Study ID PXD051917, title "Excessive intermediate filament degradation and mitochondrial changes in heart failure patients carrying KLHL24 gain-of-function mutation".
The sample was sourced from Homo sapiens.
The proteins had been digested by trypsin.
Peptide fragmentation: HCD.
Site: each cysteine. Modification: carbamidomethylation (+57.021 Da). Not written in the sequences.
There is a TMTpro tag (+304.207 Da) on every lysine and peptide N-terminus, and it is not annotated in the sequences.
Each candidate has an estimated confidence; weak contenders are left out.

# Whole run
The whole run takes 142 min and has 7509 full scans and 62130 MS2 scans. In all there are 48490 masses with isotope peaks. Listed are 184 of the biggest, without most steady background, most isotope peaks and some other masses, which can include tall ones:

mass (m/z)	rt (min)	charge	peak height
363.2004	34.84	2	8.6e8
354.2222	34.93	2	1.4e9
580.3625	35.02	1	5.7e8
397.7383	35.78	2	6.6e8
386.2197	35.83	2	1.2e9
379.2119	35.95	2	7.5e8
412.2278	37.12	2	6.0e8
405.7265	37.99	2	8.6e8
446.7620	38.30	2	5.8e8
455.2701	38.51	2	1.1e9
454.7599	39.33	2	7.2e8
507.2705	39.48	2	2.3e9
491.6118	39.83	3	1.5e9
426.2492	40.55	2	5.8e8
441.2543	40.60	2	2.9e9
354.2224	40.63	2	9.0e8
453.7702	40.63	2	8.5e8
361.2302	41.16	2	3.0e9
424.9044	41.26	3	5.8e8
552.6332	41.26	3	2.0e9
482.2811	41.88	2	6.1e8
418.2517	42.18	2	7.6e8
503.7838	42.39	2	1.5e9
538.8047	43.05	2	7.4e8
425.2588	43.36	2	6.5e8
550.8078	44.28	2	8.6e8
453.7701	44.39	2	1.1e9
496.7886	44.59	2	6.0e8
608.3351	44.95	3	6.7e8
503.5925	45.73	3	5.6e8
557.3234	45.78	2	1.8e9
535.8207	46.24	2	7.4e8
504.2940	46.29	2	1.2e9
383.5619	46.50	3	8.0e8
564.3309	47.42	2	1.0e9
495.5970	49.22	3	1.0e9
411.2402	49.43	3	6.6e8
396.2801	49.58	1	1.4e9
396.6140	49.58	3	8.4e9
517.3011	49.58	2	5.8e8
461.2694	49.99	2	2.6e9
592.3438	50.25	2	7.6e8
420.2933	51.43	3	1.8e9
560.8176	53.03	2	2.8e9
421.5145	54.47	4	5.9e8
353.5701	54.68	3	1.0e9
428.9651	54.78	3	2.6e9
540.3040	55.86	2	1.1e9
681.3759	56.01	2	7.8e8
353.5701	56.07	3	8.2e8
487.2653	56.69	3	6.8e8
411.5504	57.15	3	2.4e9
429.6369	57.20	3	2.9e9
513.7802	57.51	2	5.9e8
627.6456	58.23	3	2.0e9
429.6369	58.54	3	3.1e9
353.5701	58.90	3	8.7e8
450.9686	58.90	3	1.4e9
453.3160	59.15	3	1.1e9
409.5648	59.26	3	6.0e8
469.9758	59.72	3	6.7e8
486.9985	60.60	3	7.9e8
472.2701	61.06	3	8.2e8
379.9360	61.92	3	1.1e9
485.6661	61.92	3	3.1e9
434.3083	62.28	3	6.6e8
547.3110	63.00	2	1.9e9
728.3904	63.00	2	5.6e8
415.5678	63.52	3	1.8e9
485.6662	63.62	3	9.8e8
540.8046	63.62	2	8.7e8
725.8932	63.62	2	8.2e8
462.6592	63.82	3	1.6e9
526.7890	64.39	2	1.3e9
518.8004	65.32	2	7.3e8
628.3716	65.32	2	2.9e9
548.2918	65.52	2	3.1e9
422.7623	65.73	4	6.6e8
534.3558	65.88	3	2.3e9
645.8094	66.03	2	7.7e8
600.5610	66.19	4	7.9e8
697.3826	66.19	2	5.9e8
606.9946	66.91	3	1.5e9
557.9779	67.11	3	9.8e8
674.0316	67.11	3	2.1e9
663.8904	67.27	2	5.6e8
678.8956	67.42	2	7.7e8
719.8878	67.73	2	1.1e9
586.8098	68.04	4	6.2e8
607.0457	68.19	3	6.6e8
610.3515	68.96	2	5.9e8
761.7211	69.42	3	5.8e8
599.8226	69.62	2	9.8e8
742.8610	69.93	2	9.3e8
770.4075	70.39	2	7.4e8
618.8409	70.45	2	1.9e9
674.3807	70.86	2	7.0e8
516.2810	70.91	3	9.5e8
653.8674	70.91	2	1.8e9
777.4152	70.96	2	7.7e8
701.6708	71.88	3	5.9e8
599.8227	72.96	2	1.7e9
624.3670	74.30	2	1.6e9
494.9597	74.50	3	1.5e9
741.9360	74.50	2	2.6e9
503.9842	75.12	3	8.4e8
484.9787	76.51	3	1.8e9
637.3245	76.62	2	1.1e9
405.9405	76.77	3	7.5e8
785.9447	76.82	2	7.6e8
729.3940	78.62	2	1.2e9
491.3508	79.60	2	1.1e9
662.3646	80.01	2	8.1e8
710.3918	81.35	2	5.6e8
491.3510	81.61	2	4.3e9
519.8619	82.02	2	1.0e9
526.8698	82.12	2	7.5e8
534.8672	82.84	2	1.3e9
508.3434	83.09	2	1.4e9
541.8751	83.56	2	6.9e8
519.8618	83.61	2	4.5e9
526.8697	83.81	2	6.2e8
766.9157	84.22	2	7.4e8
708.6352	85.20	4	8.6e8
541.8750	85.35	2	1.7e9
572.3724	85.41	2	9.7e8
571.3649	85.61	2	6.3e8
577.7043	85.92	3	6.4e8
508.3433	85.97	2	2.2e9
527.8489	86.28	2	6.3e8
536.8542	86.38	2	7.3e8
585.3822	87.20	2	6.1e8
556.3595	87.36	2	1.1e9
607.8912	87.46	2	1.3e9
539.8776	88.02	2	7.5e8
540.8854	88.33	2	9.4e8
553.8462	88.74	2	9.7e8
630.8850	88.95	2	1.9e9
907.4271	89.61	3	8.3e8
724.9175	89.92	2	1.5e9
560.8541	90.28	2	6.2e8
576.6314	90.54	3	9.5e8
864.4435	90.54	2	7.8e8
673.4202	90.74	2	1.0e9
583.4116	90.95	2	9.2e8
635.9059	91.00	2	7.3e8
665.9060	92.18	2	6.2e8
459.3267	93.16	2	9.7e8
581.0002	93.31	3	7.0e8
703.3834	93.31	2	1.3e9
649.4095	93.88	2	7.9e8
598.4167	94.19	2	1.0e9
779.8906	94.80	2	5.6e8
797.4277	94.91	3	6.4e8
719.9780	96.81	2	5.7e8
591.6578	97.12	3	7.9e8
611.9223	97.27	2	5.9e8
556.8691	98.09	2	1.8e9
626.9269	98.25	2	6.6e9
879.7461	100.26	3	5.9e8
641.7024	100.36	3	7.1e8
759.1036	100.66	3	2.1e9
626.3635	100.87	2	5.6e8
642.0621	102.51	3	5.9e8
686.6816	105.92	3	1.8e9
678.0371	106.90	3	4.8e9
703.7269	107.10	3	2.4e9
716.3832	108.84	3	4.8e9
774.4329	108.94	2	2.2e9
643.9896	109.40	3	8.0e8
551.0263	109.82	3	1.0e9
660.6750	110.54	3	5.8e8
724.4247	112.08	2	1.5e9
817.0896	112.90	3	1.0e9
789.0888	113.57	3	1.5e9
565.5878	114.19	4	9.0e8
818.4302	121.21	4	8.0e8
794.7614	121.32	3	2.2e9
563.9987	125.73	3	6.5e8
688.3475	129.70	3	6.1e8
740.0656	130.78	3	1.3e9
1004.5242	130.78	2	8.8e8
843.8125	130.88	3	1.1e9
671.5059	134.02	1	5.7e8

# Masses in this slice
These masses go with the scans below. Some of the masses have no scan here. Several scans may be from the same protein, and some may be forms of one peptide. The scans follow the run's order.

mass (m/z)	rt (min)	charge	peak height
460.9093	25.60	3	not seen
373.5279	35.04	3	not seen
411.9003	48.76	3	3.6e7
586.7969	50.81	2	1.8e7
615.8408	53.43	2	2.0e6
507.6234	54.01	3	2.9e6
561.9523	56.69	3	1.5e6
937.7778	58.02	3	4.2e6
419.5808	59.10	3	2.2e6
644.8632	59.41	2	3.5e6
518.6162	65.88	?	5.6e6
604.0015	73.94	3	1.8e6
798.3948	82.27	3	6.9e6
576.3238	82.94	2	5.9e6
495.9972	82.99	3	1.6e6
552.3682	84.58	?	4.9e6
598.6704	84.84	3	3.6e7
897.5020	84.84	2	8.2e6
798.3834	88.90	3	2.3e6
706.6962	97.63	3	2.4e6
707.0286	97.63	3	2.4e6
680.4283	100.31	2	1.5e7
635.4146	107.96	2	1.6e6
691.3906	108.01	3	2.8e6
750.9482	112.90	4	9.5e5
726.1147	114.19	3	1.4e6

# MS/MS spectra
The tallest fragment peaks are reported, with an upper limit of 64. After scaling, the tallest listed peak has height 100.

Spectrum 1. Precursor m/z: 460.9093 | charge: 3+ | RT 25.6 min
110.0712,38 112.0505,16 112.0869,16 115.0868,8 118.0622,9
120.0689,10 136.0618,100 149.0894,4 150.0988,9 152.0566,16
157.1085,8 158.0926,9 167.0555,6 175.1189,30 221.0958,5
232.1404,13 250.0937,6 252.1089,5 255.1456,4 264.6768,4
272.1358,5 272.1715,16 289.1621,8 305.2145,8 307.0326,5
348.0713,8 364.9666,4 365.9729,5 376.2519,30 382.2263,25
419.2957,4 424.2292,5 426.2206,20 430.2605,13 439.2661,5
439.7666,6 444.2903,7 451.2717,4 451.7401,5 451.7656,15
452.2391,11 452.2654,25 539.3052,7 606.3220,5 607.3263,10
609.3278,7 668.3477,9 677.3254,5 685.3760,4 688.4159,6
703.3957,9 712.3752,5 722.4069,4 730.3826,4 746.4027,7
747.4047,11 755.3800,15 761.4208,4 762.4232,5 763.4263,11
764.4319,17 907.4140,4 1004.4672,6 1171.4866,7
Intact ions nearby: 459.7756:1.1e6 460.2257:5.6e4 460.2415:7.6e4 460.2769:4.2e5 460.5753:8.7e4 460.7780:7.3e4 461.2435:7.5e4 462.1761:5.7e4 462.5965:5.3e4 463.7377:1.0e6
Best hit: APTENHHNR at M+1
Conf.: firm
Other candidates: nothing close
Annotation: 110.0712 -> imm H, 112.0869 -> imm R-NH3, 157.1085 -> y(1)-H2O, 158.0926 -> y(1)-NH3, 175.1189 -> y(1), 272.1358 -> y(2)-NH3, 289.1621 -> y(2), 305.2145 -> whole tag, 376.2519 -> b(1), 426.2206 -> y(3), 677.3254 -> y(5), 703.3957 -> b(4), 907.4140 -> y(7), 1004.4672 -> y(8)

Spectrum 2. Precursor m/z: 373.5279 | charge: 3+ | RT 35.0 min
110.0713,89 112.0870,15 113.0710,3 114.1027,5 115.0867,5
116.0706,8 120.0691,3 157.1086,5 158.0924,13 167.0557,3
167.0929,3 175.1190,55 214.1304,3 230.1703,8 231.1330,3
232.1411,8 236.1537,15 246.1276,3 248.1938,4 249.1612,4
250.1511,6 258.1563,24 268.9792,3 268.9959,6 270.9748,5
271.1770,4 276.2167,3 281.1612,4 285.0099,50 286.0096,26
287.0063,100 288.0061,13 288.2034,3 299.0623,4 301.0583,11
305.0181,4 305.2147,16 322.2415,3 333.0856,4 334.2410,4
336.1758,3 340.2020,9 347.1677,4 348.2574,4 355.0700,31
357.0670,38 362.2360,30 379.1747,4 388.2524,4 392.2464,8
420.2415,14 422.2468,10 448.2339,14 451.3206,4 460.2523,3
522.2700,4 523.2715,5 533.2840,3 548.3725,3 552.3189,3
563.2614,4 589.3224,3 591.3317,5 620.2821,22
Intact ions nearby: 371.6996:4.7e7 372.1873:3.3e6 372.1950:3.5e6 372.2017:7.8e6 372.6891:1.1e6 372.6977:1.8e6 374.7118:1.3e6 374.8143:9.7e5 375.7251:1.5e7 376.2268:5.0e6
Best hit: GHGDCLR
Conf.: firm
Other candidates: nothing close
Annotation: 110.0713 -> imm H, 112.0870 -> imm R-NH3, 157.1086 -> y(1)-H2O, 158.0924 -> y(1)-NH3, 175.1190 -> y(1), 250.1511 -> b(2)^2, 271.1770 -> y(2)-NH3, 288.2034 -> y(2), 305.2147 -> whole tag, 333.0856 -> GDC internal, 334.2410 -> a(1), 336.1758 -> b(4)^2, 362.2360 -> b(1), 379.1747 -> y(6)^2, 448.2339 -> y(3), 563.2614 -> y(4), 620.2821 -> y(5)

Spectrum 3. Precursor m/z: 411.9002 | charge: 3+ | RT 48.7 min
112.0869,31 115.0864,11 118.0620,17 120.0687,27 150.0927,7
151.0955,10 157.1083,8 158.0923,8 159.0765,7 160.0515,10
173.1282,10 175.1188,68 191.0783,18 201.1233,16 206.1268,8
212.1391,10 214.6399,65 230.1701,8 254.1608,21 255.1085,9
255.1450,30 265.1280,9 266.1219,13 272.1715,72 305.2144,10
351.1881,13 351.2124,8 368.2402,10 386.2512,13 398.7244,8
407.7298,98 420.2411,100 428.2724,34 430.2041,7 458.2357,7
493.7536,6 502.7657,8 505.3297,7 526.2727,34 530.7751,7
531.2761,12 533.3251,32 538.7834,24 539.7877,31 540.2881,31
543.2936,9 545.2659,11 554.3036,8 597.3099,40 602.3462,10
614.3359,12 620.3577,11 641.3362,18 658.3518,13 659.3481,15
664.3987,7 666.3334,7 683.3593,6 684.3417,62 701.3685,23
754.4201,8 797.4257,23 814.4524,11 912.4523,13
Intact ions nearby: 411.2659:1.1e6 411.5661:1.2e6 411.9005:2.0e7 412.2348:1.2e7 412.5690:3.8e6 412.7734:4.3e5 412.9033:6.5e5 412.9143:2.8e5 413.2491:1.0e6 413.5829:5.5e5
Best hit: DLSADRPR
Conf.: firm
Other candidates: nothing close
Annotation: 112.0869 -> imm R-NH3, 157.1083 -> y(1)-H2O, 158.0923 -> y(1)-NH3, 159.0765 -> SA internal, 173.1282 -> LS-CO internal, 175.1188 -> y(1), 201.1233 -> LS internal, 206.1268 -> y(3)-NH3^2, 214.6399 -> y(3)^2, 254.1608 -> y(2)-H2O, 255.1450 -> y(2)-NH3, 272.1715 -> y(2), 305.2144 -> whole tag, 351.1881 -> y(6)^2, 398.7244 -> y(7)-H2O^2, 407.7298 -> y(7)^2, 420.2411 -> b(1), 428.2724 -> y(3), 430.2041 -> SADR internal, 505.3297 -> a(2), 526.2727 -> y(4)-NH3, 533.3251 -> b(2), 543.2936 -> y(4), 597.3099 -> y(5)-NH3, 602.3462 -> b(3)-H2O, 614.3359 -> y(5), 620.3577 -> b(3), 683.3593 -> y(6)-H2O, 684.3417 -> y(6)-NH3, 701.3685 -> y(6), 797.4257 -> y(7)-NH3, 814.4524 -> y(7)

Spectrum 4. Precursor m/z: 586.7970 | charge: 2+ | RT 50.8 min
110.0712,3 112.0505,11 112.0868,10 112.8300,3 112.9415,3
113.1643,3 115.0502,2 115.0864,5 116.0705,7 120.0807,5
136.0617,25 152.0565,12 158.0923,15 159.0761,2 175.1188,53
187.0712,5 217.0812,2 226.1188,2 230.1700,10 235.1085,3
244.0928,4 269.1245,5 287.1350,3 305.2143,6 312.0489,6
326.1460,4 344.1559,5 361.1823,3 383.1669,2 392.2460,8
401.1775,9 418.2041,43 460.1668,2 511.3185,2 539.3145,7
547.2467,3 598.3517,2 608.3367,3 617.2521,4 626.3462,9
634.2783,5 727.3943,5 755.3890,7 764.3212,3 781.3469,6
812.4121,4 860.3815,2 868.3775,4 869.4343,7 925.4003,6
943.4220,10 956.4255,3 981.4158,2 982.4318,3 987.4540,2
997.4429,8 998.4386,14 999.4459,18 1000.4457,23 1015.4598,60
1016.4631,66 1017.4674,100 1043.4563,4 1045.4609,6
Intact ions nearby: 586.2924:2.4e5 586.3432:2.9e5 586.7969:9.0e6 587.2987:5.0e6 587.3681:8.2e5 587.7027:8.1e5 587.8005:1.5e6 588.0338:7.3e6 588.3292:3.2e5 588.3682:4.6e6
Best hit: SFSEGGER
Conf.: firm
Other candidates: nothing close
Annotation: 112.0868 -> imm R-NH3, 120.0807 -> imm F, 158.0923 -> y(1)-NH3, 175.1188 -> y(1), 244.0928 -> EGG internal, 287.1350 -> y(2)-NH3, 305.2143 -> whole tag, 344.1559 -> y(3)-NH3, 361.1823 -> y(3), 392.2460 -> b(1), 401.1775 -> y(4)-NH3, 418.2041 -> y(4), 511.3185 -> a(2), 539.3145 -> b(2), 547.2467 -> y(5), 598.3517 -> a(3), 608.3367 -> b(3)-H2O, 617.2521 -> y(6)-NH3, 626.3462 -> b(3), 634.2783 -> y(6), 727.3943 -> a(4), 755.3890 -> b(4), 764.3212 -> y(7)-NH3, 781.3469 -> y(7), 812.4121 -> b(5), 869.4343 -> b(6)

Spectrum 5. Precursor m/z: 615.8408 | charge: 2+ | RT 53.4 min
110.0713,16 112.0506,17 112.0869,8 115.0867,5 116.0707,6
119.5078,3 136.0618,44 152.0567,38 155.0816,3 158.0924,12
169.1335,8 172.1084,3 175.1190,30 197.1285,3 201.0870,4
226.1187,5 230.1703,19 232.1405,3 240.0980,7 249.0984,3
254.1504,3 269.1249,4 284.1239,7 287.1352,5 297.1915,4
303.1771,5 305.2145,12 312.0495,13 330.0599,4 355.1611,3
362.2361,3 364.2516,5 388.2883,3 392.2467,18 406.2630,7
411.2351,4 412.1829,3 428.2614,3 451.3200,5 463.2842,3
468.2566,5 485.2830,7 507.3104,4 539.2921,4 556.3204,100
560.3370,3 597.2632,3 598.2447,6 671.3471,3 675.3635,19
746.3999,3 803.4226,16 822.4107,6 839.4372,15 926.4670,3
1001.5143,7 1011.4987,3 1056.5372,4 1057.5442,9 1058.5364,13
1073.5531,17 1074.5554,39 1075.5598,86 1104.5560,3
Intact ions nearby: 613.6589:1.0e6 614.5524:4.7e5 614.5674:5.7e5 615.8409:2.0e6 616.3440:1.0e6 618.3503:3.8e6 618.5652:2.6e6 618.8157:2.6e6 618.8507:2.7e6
Best hit: SPADAGPVGR
Conf.: firm
Other candidates: nothing close
Annotation: 112.0869 -> imm R-NH3, 158.0924 -> y(1)-NH3, 175.1190 -> y(1), 226.1187 -> AGP internal, 232.1405 -> y(2), 254.1504 -> GPV internal, 284.1239 -> PAD internal, 305.2145 -> whole tag, 355.1611 -> PADA internal, 364.2516 -> a(1), 392.2467 -> b(1), 411.2351 -> y(4)-NH3, 412.1829 -> PADAG internal, 428.2614 -> y(4), 468.2566 -> y(5)-NH3, 485.2830 -> y(5), 539.2921 -> y(6)-NH3, 556.3204 -> y(6), 560.3370 -> b(3), 671.3471 -> y(7), 675.3635 -> b(4), 746.3999 -> b(5), 803.4226 -> b(6), 822.4107 -> y(9)-NH3, 839.4372 -> y(9)

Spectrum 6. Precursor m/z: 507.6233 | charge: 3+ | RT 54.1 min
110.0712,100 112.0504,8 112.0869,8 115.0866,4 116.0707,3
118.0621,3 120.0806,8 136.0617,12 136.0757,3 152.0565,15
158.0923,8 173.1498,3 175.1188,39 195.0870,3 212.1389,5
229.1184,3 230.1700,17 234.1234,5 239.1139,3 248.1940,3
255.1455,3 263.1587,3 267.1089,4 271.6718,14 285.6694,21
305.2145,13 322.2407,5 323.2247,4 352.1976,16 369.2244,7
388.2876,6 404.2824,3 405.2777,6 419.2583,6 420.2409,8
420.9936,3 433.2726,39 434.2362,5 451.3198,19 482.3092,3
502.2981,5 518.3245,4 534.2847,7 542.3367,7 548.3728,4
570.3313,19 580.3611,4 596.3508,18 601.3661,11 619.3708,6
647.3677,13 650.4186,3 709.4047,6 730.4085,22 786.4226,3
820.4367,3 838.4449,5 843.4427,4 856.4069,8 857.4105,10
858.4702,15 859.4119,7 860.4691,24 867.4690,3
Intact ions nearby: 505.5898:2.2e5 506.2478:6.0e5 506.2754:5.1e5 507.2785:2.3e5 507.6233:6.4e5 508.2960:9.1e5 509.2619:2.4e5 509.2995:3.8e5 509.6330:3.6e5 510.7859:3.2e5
Best hit: QHLEEEK
Conf.: firm
Other candidates: nothing close
Annotation: 110.0712 -> imm H, 285.6694 -> b(2)^2, 305.2145 -> whole tag, 405.2777 -> a(1), 433.2726 -> b(1), 451.3198 -> y(1), 542.3367 -> a(2), 570.3313 -> b(2), 580.3611 -> y(2), 709.4047 -> y(3), 820.4367 -> y(4)-H2O, 838.4449 -> y(4)

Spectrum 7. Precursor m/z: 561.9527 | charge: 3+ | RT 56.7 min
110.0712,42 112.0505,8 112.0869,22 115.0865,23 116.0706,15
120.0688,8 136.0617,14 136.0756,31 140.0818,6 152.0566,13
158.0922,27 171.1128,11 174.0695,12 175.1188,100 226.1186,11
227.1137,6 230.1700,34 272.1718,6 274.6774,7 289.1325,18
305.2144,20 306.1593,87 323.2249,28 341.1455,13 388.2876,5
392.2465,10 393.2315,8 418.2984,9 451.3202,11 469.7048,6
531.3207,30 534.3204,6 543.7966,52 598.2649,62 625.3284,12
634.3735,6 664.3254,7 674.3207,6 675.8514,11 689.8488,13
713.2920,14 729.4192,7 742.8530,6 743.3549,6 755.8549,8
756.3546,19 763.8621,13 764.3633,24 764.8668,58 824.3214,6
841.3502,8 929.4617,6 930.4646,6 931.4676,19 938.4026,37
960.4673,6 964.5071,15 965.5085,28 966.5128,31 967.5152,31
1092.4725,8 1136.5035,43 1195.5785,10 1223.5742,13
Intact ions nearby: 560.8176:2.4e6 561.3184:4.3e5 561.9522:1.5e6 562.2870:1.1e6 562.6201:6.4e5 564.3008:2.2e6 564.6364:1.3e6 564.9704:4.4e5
Best hit: SRPTPQDYEMR
Conf.: firm
Other candidates: nothing close
Annotation: 112.0869 -> imm R-NH3, 136.0756 -> imm Y, 158.0922 -> y(1)-NH3, 175.1188 -> y(1), 226.1186 -> PQ internal, 274.6774 -> b(2)^2, 289.1325 -> y(2)-NH3, 305.2144 -> whole tag, 306.1593 -> y(2), 341.1455 -> PQD internal, 392.2465 -> b(1), 469.7048 -> y(7)^2, 531.3207 -> b(2)-NH3, 543.7966 -> b(7)^2, 598.2649 -> y(4), 625.3284 -> b(8)^2, 689.8488 -> b(9)^2, 713.2920 -> y(5), 729.4192 -> b(4)-NH3, 824.3214 -> y(6)-NH3, 841.3502 -> y(6), 938.4026 -> y(7), 1136.5035 -> y(9)

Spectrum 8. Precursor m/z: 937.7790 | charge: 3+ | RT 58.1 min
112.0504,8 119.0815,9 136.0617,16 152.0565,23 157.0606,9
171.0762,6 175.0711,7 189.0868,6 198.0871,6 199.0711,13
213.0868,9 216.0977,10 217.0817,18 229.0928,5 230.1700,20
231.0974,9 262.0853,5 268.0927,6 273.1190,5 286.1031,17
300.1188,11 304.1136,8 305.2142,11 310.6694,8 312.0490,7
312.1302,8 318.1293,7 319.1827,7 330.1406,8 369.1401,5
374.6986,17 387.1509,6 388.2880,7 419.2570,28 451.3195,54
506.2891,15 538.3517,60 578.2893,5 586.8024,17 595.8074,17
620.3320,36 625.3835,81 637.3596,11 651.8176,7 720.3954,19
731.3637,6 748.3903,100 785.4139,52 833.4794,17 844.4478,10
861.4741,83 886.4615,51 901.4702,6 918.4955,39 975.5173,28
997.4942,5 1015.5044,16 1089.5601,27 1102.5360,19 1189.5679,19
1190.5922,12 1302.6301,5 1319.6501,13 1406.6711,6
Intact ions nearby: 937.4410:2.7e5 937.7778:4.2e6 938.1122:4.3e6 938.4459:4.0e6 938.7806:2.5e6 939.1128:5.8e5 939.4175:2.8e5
Best hit: NSNQLGGNTESSESSETCSSK
Conf.: firm
Other candidates: nothing close
Annotation: 157.0606 -> SS-H2O internal, 175.0711 -> SS internal, 189.0868 -> ES-CO internal, 198.0871 -> NT-H2O internal, 199.0711 -> ES-H2O internal, 213.0868 -> TE-H2O internal, 216.0977 -> NT internal, 217.0817 -> ES internal, 229.0928 -> GGN internal, 231.0974 -> TE internal, 262.0853 -> TC internal, 273.1190 -> GNT internal, 286.1031 -> ESS-H2O internal, 300.1188 -> TES-H2O internal, 304.1136 -> ESS internal, 305.2142 -> whole tag, 312.1302 -> SNQ-H2O internal, 318.1293 -> TES internal, 330.1406 -> SNQ internal, 419.2570 -> b(1), 451.3195 -> y(1), 506.2891 -> b(2), 538.3517 -> y(2), 620.3320 -> b(3), 625.3835 -> y(3), 720.3954 -> a(4), 731.3637 -> b(4)-NH3, 748.3903 -> b(4), 785.4139 -> y(4), 833.4794 -> a(5), 844.4478 -> b(5)-NH3, 861.4741 -> b(5), 886.4615 -> y(5), 901.4702 -> b(6)-NH3, 918.4955 -> b(6), 975.5173 -> b(7), 997.4942 -> y(6)-H2O, 1015.5044 -> y(6), 1089.5601 -> b(8), 1102.5360 -> y(7), 1189.5679 -> y(8), 1302.6301 -> b(10)-NH3, 1319.6501 -> b(10), 1406.6711 -> b(11)

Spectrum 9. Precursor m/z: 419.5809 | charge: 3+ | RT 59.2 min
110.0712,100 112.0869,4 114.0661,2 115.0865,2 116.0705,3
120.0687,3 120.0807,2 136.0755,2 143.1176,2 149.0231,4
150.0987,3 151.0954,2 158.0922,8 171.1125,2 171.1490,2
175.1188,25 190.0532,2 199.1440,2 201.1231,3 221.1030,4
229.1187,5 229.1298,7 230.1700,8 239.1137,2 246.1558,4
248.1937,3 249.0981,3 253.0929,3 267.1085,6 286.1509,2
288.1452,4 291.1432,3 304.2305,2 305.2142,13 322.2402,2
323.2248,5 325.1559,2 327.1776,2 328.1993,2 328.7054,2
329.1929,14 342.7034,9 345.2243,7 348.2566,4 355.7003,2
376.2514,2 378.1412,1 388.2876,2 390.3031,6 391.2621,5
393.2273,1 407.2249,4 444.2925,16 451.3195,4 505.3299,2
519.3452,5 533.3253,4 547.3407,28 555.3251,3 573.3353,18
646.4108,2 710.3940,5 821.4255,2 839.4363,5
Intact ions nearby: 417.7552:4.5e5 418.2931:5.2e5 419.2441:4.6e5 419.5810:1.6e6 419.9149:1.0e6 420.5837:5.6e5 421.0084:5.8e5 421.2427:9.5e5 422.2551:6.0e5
Best hit: LEHEVVAR
Conf.: firm
Other candidates: nothing close
Annotation: 110.0712 -> imm H, 112.0869 -> imm R-NH3, 143.1176 -> VA-CO internal, 158.0922 -> y(1)-NH3, 171.1125 -> VA internal, 171.1490 -> VV-CO internal, 175.1188 -> y(1), 199.1440 -> VV internal, 201.1231 -> EV-CO internal, 229.1187 -> EV internal, 229.1298 -> y(2)-NH3, 239.1137 -> EH-CO internal, 246.1558 -> y(2), 249.0981 -> EH-H2O internal, 267.1085 -> EH internal, 305.2142 -> whole tag, 328.1993 -> y(3)-NH3, 342.7034 -> b(3)^2, 345.2243 -> y(3), 355.7003 -> y(6)^2, 390.3031 -> a(1), 407.2249 -> b(4)^2, 444.2925 -> y(4), 519.3452 -> a(2), 547.3407 -> b(2), 555.3251 -> y(5)-H2O, 573.3353 -> y(5), 710.3940 -> y(6), 821.4255 -> y(7)-H2O, 839.4363 -> y(7)

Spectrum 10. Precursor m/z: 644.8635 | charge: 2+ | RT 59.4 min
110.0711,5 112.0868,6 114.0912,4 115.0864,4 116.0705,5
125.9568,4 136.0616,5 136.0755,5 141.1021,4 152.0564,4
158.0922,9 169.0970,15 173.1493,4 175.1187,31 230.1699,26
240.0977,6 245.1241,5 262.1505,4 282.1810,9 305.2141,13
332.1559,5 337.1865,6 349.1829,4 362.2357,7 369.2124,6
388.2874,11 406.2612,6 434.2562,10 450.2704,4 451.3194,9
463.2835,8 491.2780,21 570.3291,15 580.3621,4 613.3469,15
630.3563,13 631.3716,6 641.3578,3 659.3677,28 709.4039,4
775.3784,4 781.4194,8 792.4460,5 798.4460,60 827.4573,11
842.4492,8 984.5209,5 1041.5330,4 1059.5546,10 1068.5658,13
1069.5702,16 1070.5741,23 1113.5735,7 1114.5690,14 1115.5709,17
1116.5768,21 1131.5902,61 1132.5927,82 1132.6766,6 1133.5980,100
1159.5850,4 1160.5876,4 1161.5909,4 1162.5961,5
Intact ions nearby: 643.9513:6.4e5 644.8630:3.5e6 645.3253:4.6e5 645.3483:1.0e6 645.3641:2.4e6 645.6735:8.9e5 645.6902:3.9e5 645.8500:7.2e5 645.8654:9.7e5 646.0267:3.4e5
Best hit: GEPAPALSSR
Conf.: firm
Other candidates: nothing close
Annotation: 112.0868 -> imm R-NH3, 158.0922 -> y(1)-NH3, 175.1187 -> y(1), 245.1241 -> y(2)-NH3, 262.1505 -> y(2), 282.1810 -> PAL internal, 305.2141 -> whole tag, 332.1559 -> y(3)-NH3, 337.1865 -> PAPA internal, 349.1829 -> y(3), 362.2357 -> b(1), 369.2124 -> PALS internal, 450.2704 -> PAPAL internal, 463.2835 -> a(2), 491.2780 -> b(2), 630.3563 -> y(6), 631.3716 -> a(4), 641.3578 -> b(4)-H2O, 659.3677 -> b(4), 781.4194 -> y(8)-NH3, 798.4460 -> y(8), 827.4573 -> b(6)

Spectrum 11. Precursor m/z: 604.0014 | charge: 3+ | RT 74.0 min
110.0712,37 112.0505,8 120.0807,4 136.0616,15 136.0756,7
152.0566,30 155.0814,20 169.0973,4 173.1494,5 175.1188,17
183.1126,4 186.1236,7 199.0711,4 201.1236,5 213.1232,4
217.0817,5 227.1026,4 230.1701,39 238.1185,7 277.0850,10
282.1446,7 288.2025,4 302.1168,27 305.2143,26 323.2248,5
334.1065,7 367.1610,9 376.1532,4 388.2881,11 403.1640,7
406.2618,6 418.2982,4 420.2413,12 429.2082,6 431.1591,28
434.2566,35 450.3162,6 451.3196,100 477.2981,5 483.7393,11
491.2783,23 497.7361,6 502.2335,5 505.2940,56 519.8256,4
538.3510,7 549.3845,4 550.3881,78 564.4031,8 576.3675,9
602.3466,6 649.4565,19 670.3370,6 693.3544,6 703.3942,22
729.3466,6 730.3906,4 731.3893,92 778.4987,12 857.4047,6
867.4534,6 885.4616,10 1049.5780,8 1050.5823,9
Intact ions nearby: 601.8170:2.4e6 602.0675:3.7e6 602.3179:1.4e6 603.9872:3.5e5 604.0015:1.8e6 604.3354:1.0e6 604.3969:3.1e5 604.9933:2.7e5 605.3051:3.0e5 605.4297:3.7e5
Best hit: EAPEPGM[Oxidation]EVVK
Conf.: firm
Other candidates: nothing close
Annotation: 155.0814 -> PG internal, 169.0973 -> AP internal, 227.1026 -> PE internal, 277.0850 -> M[Oxidation]E internal, 302.1168 -> PGM[Oxidation] internal, 305.2143 -> whole tag, 334.1065 -> GM[Oxidation]E internal, 376.1532 -> M[Oxidation]EV internal, 406.2618 -> a(1), 431.1591 -> EPGM[Oxidation] internal, 434.2566 -> b(1), 451.3196 -> y(1), 477.2981 -> a(2), 505.2940 -> b(2), 550.3881 -> y(2), 602.3466 -> b(3), 649.4565 -> y(3), 703.3942 -> a(4), 731.3893 -> b(4), 778.4987 -> y(4), 867.4534 -> b(6)-H2O, 885.4616 -> b(6)

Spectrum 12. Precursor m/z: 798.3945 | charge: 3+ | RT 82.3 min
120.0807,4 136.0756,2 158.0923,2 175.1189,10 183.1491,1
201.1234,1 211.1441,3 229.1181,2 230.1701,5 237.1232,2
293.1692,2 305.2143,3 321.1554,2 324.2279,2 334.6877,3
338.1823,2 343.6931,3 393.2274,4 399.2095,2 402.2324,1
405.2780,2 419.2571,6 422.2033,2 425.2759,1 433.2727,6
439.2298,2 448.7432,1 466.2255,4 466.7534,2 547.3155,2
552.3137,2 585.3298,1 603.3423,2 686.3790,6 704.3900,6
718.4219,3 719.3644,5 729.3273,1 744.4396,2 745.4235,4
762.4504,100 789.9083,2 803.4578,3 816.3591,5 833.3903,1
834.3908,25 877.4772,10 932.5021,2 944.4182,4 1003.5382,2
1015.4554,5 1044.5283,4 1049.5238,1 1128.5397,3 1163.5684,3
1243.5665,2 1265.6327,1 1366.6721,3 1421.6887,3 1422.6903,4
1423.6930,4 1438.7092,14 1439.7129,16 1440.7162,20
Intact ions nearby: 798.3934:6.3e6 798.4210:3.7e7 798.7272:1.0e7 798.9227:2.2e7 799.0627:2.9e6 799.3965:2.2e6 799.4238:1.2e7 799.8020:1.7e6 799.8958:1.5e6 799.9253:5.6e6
Best hit: NPSTVEAFDLAQSNSEHSR
Conf.: firm
Other candidates: nothing close
Annotation: 120.0807 -> imm F, 158.0923 -> y(1)-NH3, 175.1189 -> y(1), 305.2143 -> whole tag, 399.2095 -> y(3), 419.2571 -> b(1), 585.3298 -> b(3)-H2O, 603.3423 -> b(3), 686.3790 -> b(4)-H2O, 704.3900 -> b(4), 729.3273 -> y(6), 803.4578 -> b(5), 816.3591 -> y(7), 932.5021 -> b(6), 944.4182 -> y(8), 1003.5382 -> b(7), 1015.4554 -> y(9), 1128.5397 -> y(10), 1243.5665 -> y(11), 1265.6327 -> b(9)

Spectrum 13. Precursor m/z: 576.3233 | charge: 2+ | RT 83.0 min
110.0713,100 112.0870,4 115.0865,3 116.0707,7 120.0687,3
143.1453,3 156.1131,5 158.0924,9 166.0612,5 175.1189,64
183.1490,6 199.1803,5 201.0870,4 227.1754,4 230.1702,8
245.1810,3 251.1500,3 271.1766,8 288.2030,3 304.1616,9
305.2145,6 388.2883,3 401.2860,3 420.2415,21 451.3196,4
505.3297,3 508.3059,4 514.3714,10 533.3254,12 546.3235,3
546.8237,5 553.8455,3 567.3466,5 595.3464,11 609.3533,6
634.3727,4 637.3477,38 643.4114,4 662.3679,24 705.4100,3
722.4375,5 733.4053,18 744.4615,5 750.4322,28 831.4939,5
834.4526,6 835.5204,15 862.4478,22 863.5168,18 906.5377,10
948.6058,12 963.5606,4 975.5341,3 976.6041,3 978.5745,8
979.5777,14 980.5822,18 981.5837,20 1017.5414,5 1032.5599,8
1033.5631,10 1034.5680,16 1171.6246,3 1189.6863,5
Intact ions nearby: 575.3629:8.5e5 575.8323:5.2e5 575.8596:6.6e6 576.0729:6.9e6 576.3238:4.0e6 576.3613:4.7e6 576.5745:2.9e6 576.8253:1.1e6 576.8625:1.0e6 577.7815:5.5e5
Best hit: no reliable match

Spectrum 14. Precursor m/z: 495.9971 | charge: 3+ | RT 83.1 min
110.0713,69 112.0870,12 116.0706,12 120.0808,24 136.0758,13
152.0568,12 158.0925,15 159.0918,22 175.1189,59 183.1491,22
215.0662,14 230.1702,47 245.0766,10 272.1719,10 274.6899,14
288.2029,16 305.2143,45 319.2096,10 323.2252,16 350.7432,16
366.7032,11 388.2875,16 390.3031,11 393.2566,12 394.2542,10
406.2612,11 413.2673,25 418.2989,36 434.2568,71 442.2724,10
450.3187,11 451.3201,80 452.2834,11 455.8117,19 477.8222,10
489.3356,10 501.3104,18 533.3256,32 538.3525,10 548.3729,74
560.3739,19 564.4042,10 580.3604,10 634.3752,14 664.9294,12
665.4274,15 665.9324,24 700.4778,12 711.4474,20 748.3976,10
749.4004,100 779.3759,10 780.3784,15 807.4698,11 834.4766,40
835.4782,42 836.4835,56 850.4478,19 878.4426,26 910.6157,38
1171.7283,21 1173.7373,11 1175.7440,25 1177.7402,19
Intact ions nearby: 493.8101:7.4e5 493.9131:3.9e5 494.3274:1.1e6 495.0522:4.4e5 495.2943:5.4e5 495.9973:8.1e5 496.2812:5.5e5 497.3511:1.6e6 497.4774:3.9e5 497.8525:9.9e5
Best hit: RGPLPIPK
Conf.: good
Other candidates: nothing close
Annotation: 112.0870 -> imm R-NH3, 274.6899 -> y(2)^2, 305.2143 -> whole tag, 413.2673 -> b(5)^2, 451.3201 -> y(1), 501.3104 -> b(2)-NH3, 548.3729 -> y(2), 711.4474 -> b(4)-NH3

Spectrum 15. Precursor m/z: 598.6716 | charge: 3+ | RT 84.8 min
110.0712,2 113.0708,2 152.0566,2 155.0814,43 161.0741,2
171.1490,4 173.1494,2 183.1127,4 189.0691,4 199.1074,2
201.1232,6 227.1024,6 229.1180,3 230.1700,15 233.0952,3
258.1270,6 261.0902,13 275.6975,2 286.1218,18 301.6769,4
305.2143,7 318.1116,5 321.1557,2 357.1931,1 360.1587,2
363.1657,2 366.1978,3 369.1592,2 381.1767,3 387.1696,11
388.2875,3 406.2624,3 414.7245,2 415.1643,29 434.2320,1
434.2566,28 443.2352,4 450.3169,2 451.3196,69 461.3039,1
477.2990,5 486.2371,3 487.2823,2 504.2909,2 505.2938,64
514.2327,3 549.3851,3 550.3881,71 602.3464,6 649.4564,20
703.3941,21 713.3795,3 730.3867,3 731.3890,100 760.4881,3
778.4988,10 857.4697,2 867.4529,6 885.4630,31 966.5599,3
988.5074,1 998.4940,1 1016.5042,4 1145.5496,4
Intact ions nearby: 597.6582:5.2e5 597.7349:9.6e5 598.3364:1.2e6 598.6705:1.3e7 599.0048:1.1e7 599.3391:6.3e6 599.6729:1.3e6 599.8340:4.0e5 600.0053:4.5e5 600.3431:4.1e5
Compared with scan 11, the neutral mass is about 15.99 Da lighter. Shared peaks include scan 11's b(2), b(3), b(4), b(6), y(1), y(2), y(3) and y(4).
Best hit: EAPEPGMEVVK
Conf.: firm
Other candidates: nothing close
Annotation: 155.0814 -> PG internal, 161.0741 -> GM-CO internal, 189.0691 -> GM internal, 199.1074 -> PE-CO internal, 201.1232 -> EV-CO internal, 227.1024 -> PE internal, 229.1180 -> EV internal, 233.0952 -> ME-CO internal, 261.0902 -> ME internal, 275.6975 -> y(2)^2, 286.1218 -> PGM internal, 305.2143 -> whole tag, 318.1116 -> GME internal, 360.1587 -> MEV internal, 381.1767 -> PEPG internal, 406.2624 -> a(1), 415.1643 -> EPGM internal, 434.2566 -> b(1), 451.3196 -> y(1), 477.2990 -> a(2), 487.2823 -> b(2)-H2O, 505.2938 -> b(2), 514.2327 -> PGMEV internal, 550.3881 -> y(2), 602.3464 -> b(3), 649.4564 -> y(3), 703.3941 -> a(4), 713.3795 -> b(4)-H2O, 731.3890 -> b(4), 760.4881 -> y(4)-H2O, 778.4988 -> y(4), 857.4697 -> a(6), 867.4529 -> b(6)-H2O, 885.4630 -> b(6), 966.5599 -> y(6), 988.5074 -> a(7), 998.4940 -> b(7)-H2O, 1016.5042 -> b(7), 1145.5496 -> b(8)

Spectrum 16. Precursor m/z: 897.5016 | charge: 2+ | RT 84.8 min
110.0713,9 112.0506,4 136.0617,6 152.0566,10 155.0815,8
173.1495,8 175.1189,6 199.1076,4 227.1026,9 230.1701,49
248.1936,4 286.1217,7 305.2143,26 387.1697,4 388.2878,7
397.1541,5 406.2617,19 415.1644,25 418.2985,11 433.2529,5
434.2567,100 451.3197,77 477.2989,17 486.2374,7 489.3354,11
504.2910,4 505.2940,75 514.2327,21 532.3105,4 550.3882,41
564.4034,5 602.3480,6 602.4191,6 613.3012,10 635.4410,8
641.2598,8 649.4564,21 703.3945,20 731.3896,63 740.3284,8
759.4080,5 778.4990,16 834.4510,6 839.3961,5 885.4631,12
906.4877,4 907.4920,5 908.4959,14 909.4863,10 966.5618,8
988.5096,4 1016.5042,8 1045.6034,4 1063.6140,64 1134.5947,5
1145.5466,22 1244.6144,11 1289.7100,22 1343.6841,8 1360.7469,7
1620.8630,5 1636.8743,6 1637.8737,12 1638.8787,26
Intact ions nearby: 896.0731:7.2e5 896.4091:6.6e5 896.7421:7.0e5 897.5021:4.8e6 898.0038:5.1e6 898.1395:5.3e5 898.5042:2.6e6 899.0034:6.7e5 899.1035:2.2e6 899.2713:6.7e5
The same neutral mass as scan 15, at another charge and at about the same time. The peaks in common include scan 15's b(6), b(7), b(8), y(1), y(2), y(3), y(4) and y(6).
Best hit: EAPEPGMEVVK
Conf.: firm
Other candidates: nothing close
Annotation: 155.0815 -> PG internal, 199.1076 -> PE-CO internal, 227.1026 -> PE internal, 286.1217 -> PGM internal, 305.2143 -> whole tag, 406.2617 -> a(1), 415.1644 -> EPGM internal, 434.2567 -> b(1), 451.3197 -> y(1), 477.2989 -> a(2), 505.2940 -> b(2), 514.2327 -> PGMEV internal, 532.3105 -> y(7)^2, 550.3882 -> y(2), 602.3480 -> b(3), 613.3012 -> PGMEVV internal, 641.2598 -> PEPGME internal, 649.4564 -> y(3), 703.3945 -> a(4), 731.3896 -> b(4), 778.4990 -> y(4), 885.4631 -> b(6), 966.5618 -> y(6), 988.5096 -> a(7), 1016.5042 -> b(7), 1045.6034 -> y(7)-H2O, 1063.6140 -> y(7), 1145.5466 -> b(8), 1244.6144 -> b(9), 1289.7100 -> y(9), 1343.6841 -> b(10), 1360.7469 -> y(10)

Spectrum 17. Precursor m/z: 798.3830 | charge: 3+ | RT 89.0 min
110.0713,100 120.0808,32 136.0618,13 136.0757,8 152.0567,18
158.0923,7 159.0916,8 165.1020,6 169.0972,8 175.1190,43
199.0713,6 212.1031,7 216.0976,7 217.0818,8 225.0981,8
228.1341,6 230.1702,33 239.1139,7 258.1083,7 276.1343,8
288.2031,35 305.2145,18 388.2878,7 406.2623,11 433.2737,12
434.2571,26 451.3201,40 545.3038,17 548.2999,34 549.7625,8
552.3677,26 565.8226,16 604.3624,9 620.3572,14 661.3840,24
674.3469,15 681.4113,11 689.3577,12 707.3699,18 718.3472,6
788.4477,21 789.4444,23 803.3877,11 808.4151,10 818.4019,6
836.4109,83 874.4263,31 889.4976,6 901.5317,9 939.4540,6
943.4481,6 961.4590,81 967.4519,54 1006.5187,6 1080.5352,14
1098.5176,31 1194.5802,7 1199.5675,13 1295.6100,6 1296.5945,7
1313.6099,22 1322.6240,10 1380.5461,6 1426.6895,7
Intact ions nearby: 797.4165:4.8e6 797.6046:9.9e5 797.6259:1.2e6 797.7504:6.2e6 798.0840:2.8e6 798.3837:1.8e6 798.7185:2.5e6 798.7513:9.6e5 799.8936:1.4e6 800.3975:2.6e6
Best hit: EWSEMINTHSAEEQEIR
Conf.: firm
Other candidates: nothing close
Annotation: 110.0713 -> imm H, 158.0923 -> y(1)-NH3, 159.0916 -> imm W, 175.1190 -> y(1), 199.0713 -> SE-H2O internal, 216.0976 -> NT internal, 217.0818 -> SE internal, 225.0981 -> HS internal, 228.1341 -> IN internal, 239.1139 -> TH internal, 258.1083 -> EQ internal, 288.2031 -> y(2), 305.2145 -> whole tag, 406.2623 -> a(1), 434.2571 -> b(1), 545.3038 -> y(4), 549.7625 -> y(9)^2, 674.3469 -> y(5), 689.3577 -> b(3)-H2O, 707.3699 -> b(3), 803.3877 -> y(6), 808.4151 -> a(4), 818.4019 -> b(4)-H2O, 836.4109 -> b(4), 874.4263 -> y(7), 939.4540 -> a(5), 943.4481 -> y(8)-H2O, 961.4590 -> y(8), 967.4519 -> b(5), 1080.5352 -> b(6), 1098.5176 -> y(9), 1194.5802 -> b(7), 1199.5675 -> y(10), 1313.6099 -> y(11), 1426.6895 -> y(12)

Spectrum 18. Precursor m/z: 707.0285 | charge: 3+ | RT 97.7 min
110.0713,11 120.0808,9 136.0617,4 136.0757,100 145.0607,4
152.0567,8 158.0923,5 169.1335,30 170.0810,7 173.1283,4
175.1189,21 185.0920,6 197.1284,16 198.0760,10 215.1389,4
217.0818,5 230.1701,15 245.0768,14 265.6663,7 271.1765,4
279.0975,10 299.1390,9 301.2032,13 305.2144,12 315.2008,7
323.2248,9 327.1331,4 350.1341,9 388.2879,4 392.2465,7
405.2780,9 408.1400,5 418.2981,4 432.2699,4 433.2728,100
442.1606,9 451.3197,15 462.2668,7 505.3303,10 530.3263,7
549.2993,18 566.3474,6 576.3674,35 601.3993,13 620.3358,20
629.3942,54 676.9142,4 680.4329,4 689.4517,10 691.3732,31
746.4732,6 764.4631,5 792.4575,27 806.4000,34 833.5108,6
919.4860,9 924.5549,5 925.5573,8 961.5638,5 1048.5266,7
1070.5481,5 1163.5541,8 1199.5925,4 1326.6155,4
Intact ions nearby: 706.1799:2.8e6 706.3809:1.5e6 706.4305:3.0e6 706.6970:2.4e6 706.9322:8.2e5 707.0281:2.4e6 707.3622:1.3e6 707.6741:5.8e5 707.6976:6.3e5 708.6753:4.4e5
Best hit: QPVYYDELDAASSSLR at M+1
Conf.: firm
Other candidates: nothing close
Annotation: 136.0757 -> imm Y, 158.0923 -> y(1)-NH3, 169.1335 -> PV-CO internal, 175.1189 -> y(1), 197.1284 -> PV internal, 217.0818 -> DE-CO internal, 245.0768 -> DE internal, 271.1765 -> y(2)-NH3, 279.0975 -> YD internal, 299.1390 -> YY-CO internal, 305.2144 -> whole tag, 327.1331 -> YY internal, 405.2780 -> a(1), 408.1400 -> YDE internal, 433.2728 -> b(1), 442.1606 -> YYD internal, 462.2668 -> y(4), 530.3263 -> b(2), 549.2993 -> y(5), 601.3993 -> a(3), 620.3358 -> y(6), 629.3942 -> b(3), 691.3732 -> y(7), 764.4631 -> a(4), 792.4575 -> b(4), 806.4000 -> y(8), 919.4860 -> y(9), 1048.5266 -> y(10), 1070.5481 -> b(6), 1163.5541 -> y(11), 1199.5925 -> b(7), 1326.6155 -> y(12)

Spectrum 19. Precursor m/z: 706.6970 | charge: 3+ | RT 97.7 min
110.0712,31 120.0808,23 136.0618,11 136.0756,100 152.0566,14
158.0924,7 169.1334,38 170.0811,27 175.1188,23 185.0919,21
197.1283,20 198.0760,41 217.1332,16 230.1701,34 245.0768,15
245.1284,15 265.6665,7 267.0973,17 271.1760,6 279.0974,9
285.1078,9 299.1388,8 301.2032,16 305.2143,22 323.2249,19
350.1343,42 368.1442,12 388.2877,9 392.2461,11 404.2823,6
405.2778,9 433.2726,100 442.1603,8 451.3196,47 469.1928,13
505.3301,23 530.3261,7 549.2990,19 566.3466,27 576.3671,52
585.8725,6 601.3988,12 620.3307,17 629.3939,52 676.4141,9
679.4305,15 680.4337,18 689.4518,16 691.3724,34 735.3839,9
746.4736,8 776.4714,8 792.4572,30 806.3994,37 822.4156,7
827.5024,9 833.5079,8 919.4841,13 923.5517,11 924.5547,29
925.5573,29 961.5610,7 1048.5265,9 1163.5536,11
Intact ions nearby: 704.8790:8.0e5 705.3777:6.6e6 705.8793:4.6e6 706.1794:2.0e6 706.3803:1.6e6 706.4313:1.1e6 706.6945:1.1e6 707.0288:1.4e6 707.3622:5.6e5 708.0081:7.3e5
Best hit: QPVYYDELDAASSSLR
Conf.: firm
Other candidates: nothing close
Annotation: 136.0756 -> imm Y, 158.0924 -> y(1)-NH3, 175.1188 -> y(1), 271.1760 -> y(2)-NH3, 305.2143 -> whole tag, 405.2778 -> a(1), 433.2726 -> b(1), 442.1603 -> YYD internal, 530.3261 -> b(2), 549.2990 -> y(5), 601.3988 -> a(3), 620.3307 -> y(6), 629.3939 -> b(3), 691.3724 -> y(7), 792.4572 -> b(4), 806.3994 -> y(8), 919.4841 -> y(9), 1048.5265 -> y(10), 1163.5536 -> y(11)

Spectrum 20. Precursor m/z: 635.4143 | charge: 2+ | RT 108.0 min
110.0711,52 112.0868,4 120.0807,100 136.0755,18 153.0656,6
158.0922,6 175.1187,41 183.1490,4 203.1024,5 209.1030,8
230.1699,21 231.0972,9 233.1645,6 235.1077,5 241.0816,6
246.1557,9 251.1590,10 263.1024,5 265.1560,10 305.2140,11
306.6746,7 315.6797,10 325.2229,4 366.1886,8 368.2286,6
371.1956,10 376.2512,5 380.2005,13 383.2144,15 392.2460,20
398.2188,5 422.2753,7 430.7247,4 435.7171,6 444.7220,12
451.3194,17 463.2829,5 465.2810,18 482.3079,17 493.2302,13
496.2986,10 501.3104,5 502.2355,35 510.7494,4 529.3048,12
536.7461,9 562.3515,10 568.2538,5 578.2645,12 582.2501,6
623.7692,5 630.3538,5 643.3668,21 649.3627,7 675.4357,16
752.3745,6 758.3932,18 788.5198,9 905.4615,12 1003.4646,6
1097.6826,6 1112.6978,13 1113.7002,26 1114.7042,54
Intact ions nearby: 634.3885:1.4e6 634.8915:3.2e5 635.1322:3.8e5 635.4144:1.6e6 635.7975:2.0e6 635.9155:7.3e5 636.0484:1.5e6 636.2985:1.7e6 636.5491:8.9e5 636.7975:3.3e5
Best hit: SLGILPPLR
Conf.: firm
Other candidates: nothing close
Annotation: 112.0868 -> imm R-NH3, 158.0922 -> y(1)-NH3, 175.1187 -> y(1), 305.2140 -> whole tag, 368.2286 -> y(3)-NH3, 392.2460 -> b(1), 465.2810 -> y(4)-NH3, 482.3079 -> y(4), 562.3515 -> b(3), 675.4357 -> b(4), 788.5198 -> b(5)

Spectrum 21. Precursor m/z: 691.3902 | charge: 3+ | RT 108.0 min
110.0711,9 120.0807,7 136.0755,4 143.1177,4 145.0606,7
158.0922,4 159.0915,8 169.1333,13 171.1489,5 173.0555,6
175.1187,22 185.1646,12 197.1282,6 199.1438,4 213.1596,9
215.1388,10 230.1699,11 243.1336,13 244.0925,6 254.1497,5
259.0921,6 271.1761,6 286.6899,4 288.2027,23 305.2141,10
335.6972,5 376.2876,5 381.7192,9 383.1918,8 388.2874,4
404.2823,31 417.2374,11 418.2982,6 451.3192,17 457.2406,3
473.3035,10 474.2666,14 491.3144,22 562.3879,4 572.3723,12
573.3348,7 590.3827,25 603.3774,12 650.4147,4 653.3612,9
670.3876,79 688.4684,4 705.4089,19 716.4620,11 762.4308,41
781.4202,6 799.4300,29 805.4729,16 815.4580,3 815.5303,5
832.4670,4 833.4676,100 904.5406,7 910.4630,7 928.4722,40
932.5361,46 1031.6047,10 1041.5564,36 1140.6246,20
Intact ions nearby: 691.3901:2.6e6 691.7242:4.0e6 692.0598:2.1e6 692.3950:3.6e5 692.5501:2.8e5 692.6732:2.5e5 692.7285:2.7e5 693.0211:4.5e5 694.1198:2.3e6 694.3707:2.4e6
Best hit: VSVN[Deamidated]GAVVLEEPVGELR
Conf.: firm
Other candidates: nothing close
Annotation: 145.0606 -> N[Deamidated]G-CO internal, 158.0922 -> y(1)-NH3, 169.1333 -> PV-CO internal, 171.1489 -> VV-CO internal, 173.0555 -> N[Deamidated]G internal, 175.1187 -> y(1), 185.1646 -> VL-CO internal, 197.1282 -> PV internal, 199.1438 -> VV internal, 213.1596 -> VL internal, 215.1388 -> LE-CO internal, 243.1336 -> LE internal, 244.0925 -> N[Deamidated]GA internal, 254.1497 -> PVG internal, 259.0921 -> EE internal, 271.1761 -> y(2)-NH3, 288.2027 -> y(2), 305.2141 -> whole tag, 335.6972 -> y(6)^2, 376.2876 -> a(1), 383.1918 -> EPVG internal, 404.2823 -> b(1), 457.2406 -> y(4)-NH3, 473.3035 -> b(2)-H2O, 474.2666 -> y(4), 491.3144 -> b(2), 562.3879 -> a(3), 572.3723 -> b(3)-H2O, 573.3348 -> y(5), 590.3827 -> b(3), 653.3612 -> y(6)-NH3, 670.3876 -> y(6), 705.4089 -> b(4), 762.4308 -> b(5), 781.4202 -> y(7)-H2O, 799.4300 -> y(7), 805.4729 -> a(6), 815.4580 -> b(6)-H2O, 833.4676 -> b(6), 904.5406 -> a(7), 910.4630 -> y(8)-H2O, 928.4722 -> y(8), 932.5361 -> b(7), 1031.6047 -> b(8), 1041.5564 -> y(9), 1140.6246 -> y(10)

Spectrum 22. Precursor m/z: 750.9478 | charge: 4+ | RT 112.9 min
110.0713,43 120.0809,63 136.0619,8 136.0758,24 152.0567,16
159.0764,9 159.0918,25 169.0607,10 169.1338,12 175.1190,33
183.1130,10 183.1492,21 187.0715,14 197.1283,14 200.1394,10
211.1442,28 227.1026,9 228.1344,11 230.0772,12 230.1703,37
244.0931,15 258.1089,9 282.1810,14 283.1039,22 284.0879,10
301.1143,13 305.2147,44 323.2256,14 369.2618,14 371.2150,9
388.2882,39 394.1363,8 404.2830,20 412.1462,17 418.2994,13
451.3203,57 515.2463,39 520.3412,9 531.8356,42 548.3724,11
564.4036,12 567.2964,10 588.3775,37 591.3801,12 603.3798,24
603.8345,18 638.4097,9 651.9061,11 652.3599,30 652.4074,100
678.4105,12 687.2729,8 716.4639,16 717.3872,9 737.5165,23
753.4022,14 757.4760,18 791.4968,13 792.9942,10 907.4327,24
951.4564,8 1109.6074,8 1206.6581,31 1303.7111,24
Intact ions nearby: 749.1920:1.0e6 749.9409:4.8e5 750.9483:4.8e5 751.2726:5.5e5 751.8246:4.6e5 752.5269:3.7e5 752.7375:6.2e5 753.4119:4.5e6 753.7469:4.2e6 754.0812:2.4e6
Best hit: KPPMLQPLALPPGLSVHQALER
Conf.: firm
Other candidates: nothing close
Annotation: 110.0713 -> imm H, 175.1190 -> y(1), 282.1810 -> PLA internal, 305.2147 -> whole tag, 369.2618 -> b(1)^2, 531.8356 -> b(4)^2, 567.2964 -> PPMLQ internal, 588.3775 -> b(5)^2, 603.8345 -> y(11)^2, 652.3599 -> y(12)^2, 652.4074 -> b(6)^2, 737.5165 -> b(1), 753.4022 -> y(6), 757.4760 -> b(8)^2, 792.9942 -> b(9)^2, 1109.6074 -> y(10), 1206.6581 -> y(11), 1303.7111 -> y(12)

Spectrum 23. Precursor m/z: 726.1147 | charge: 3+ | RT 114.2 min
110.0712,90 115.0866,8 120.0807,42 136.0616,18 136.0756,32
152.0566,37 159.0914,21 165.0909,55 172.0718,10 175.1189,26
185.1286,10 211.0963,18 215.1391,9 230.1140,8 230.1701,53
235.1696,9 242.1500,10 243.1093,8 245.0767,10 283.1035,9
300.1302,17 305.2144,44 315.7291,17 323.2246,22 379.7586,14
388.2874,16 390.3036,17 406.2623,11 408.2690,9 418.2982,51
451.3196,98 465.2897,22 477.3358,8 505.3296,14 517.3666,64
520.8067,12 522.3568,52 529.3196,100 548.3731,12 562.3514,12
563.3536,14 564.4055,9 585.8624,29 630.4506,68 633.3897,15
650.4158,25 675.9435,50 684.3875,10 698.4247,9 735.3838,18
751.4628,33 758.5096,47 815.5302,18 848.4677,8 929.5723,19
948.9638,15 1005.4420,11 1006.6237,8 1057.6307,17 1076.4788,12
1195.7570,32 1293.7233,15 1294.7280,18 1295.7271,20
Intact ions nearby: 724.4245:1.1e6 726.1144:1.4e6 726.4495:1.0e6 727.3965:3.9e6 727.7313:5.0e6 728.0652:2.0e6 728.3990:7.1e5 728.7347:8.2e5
Best hit: IVLQGNQLAALTQAK
Conf.: firm
Other candidates: nothing close
Annotation: 300.1302 -> QGN internal, 305.2144 -> whole tag, 390.3036 -> a(1), 418.2982 -> b(1), 451.3196 -> y(1), 505.3296 -> y(2)-NH3, 517.3666 -> b(2), 522.3568 -> y(2), 630.4506 -> b(3), 633.3897 -> y(3)-NH3, 650.4158 -> y(3), 751.4628 -> y(4), 758.5096 -> b(4), 815.5302 -> b(5), 929.5723 -> b(6), 1006.6237 -> y(7), 1057.6307 -> b(7)

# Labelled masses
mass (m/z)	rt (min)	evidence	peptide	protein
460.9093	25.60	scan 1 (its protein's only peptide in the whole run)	APTENHHNR at M+1	CCPG1 (rests on one peptide)
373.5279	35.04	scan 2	GHGDCLR	RELN
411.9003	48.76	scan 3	DLSADRPR	ZFP36L1
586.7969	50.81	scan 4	SFSEGGER	ZFP36L1
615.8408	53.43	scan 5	SPADAGPVGR	RELN
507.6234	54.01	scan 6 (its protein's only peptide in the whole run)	QHLEEEK	CCPG1 (rests on one peptide)
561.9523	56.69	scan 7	SRPTPQDYEMR	CHD8
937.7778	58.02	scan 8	NSNQLGGNTESSESSETCSSK	CNOT10
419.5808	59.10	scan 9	LEHEVVAR	CHD8
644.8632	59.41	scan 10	GEPAPALSSR	ZFP36L1
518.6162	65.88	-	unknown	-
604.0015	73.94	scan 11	EAPEPGM[Oxidation]EVVK	PFAS
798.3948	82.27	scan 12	NPSTVEAFDLAQSNSEHSR	PFAS
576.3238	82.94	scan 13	unknown	-
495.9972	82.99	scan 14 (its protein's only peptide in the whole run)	RGPLPIPK	PSTPIP2 (rests on one peptide)
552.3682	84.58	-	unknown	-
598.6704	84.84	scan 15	EAPEPGMEVVK	PFAS
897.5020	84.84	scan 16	EAPEPGMEVVK	PFAS
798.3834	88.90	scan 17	EWSEMINTHSAEEQEIR	PLCB4
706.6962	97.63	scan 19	QPVYYDELDAASSSLR	PLEKHA6
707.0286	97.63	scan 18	QPVYYDELDAASSSLR at M+1	PLEKHA6
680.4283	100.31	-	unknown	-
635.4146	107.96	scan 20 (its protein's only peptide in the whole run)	SLGILPPLR	SEMA5A (rests on one peptide)
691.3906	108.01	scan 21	VSVN[Deamidated]GAVVLEEPVGELR	PFAS
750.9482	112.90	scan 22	KPPMLQPLALPPGLSVHQALER	PFAS
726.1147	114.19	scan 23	IVLQGNQLAALTQAK	CHD8

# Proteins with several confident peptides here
- Scans 1 and 6: 2 peptides of Cell cycle progression protein 1 (CCPG1, Q9ULG6). These scans cover residues 356-362 and 576-584 of its 757 residues.
- Scans 2 and 5: 2 peptides of Reelin (RELN, P78509). These scans cover residues 2685-2694 and 2862-2868 of its 3460 residues.
- Scans 3, 4 and 10: 3 peptides of mRNA decay activator protein ZFP36L1 (ZFP36L1, Q07352). These scans cover residues 73-82, 90-97 and 190-197 of its 338 residues.
- Scans 7, 9 and 23: 3 peptides of Chromodomain-helicase-DNA-binding protein 8 (CHD8, Q9HCK8). These scans cover residues 314-328 and 2026-2044 of its 2581 residues.
- Scans 11, 12, 15, 16, 21 and 22: 4 peptides of Phosphoribosylformylglycinamidine synthase (PFAS, O15067). These scans cover residues 213-231, 441-451, 646-667 and 992-1008 of its 1338 residues.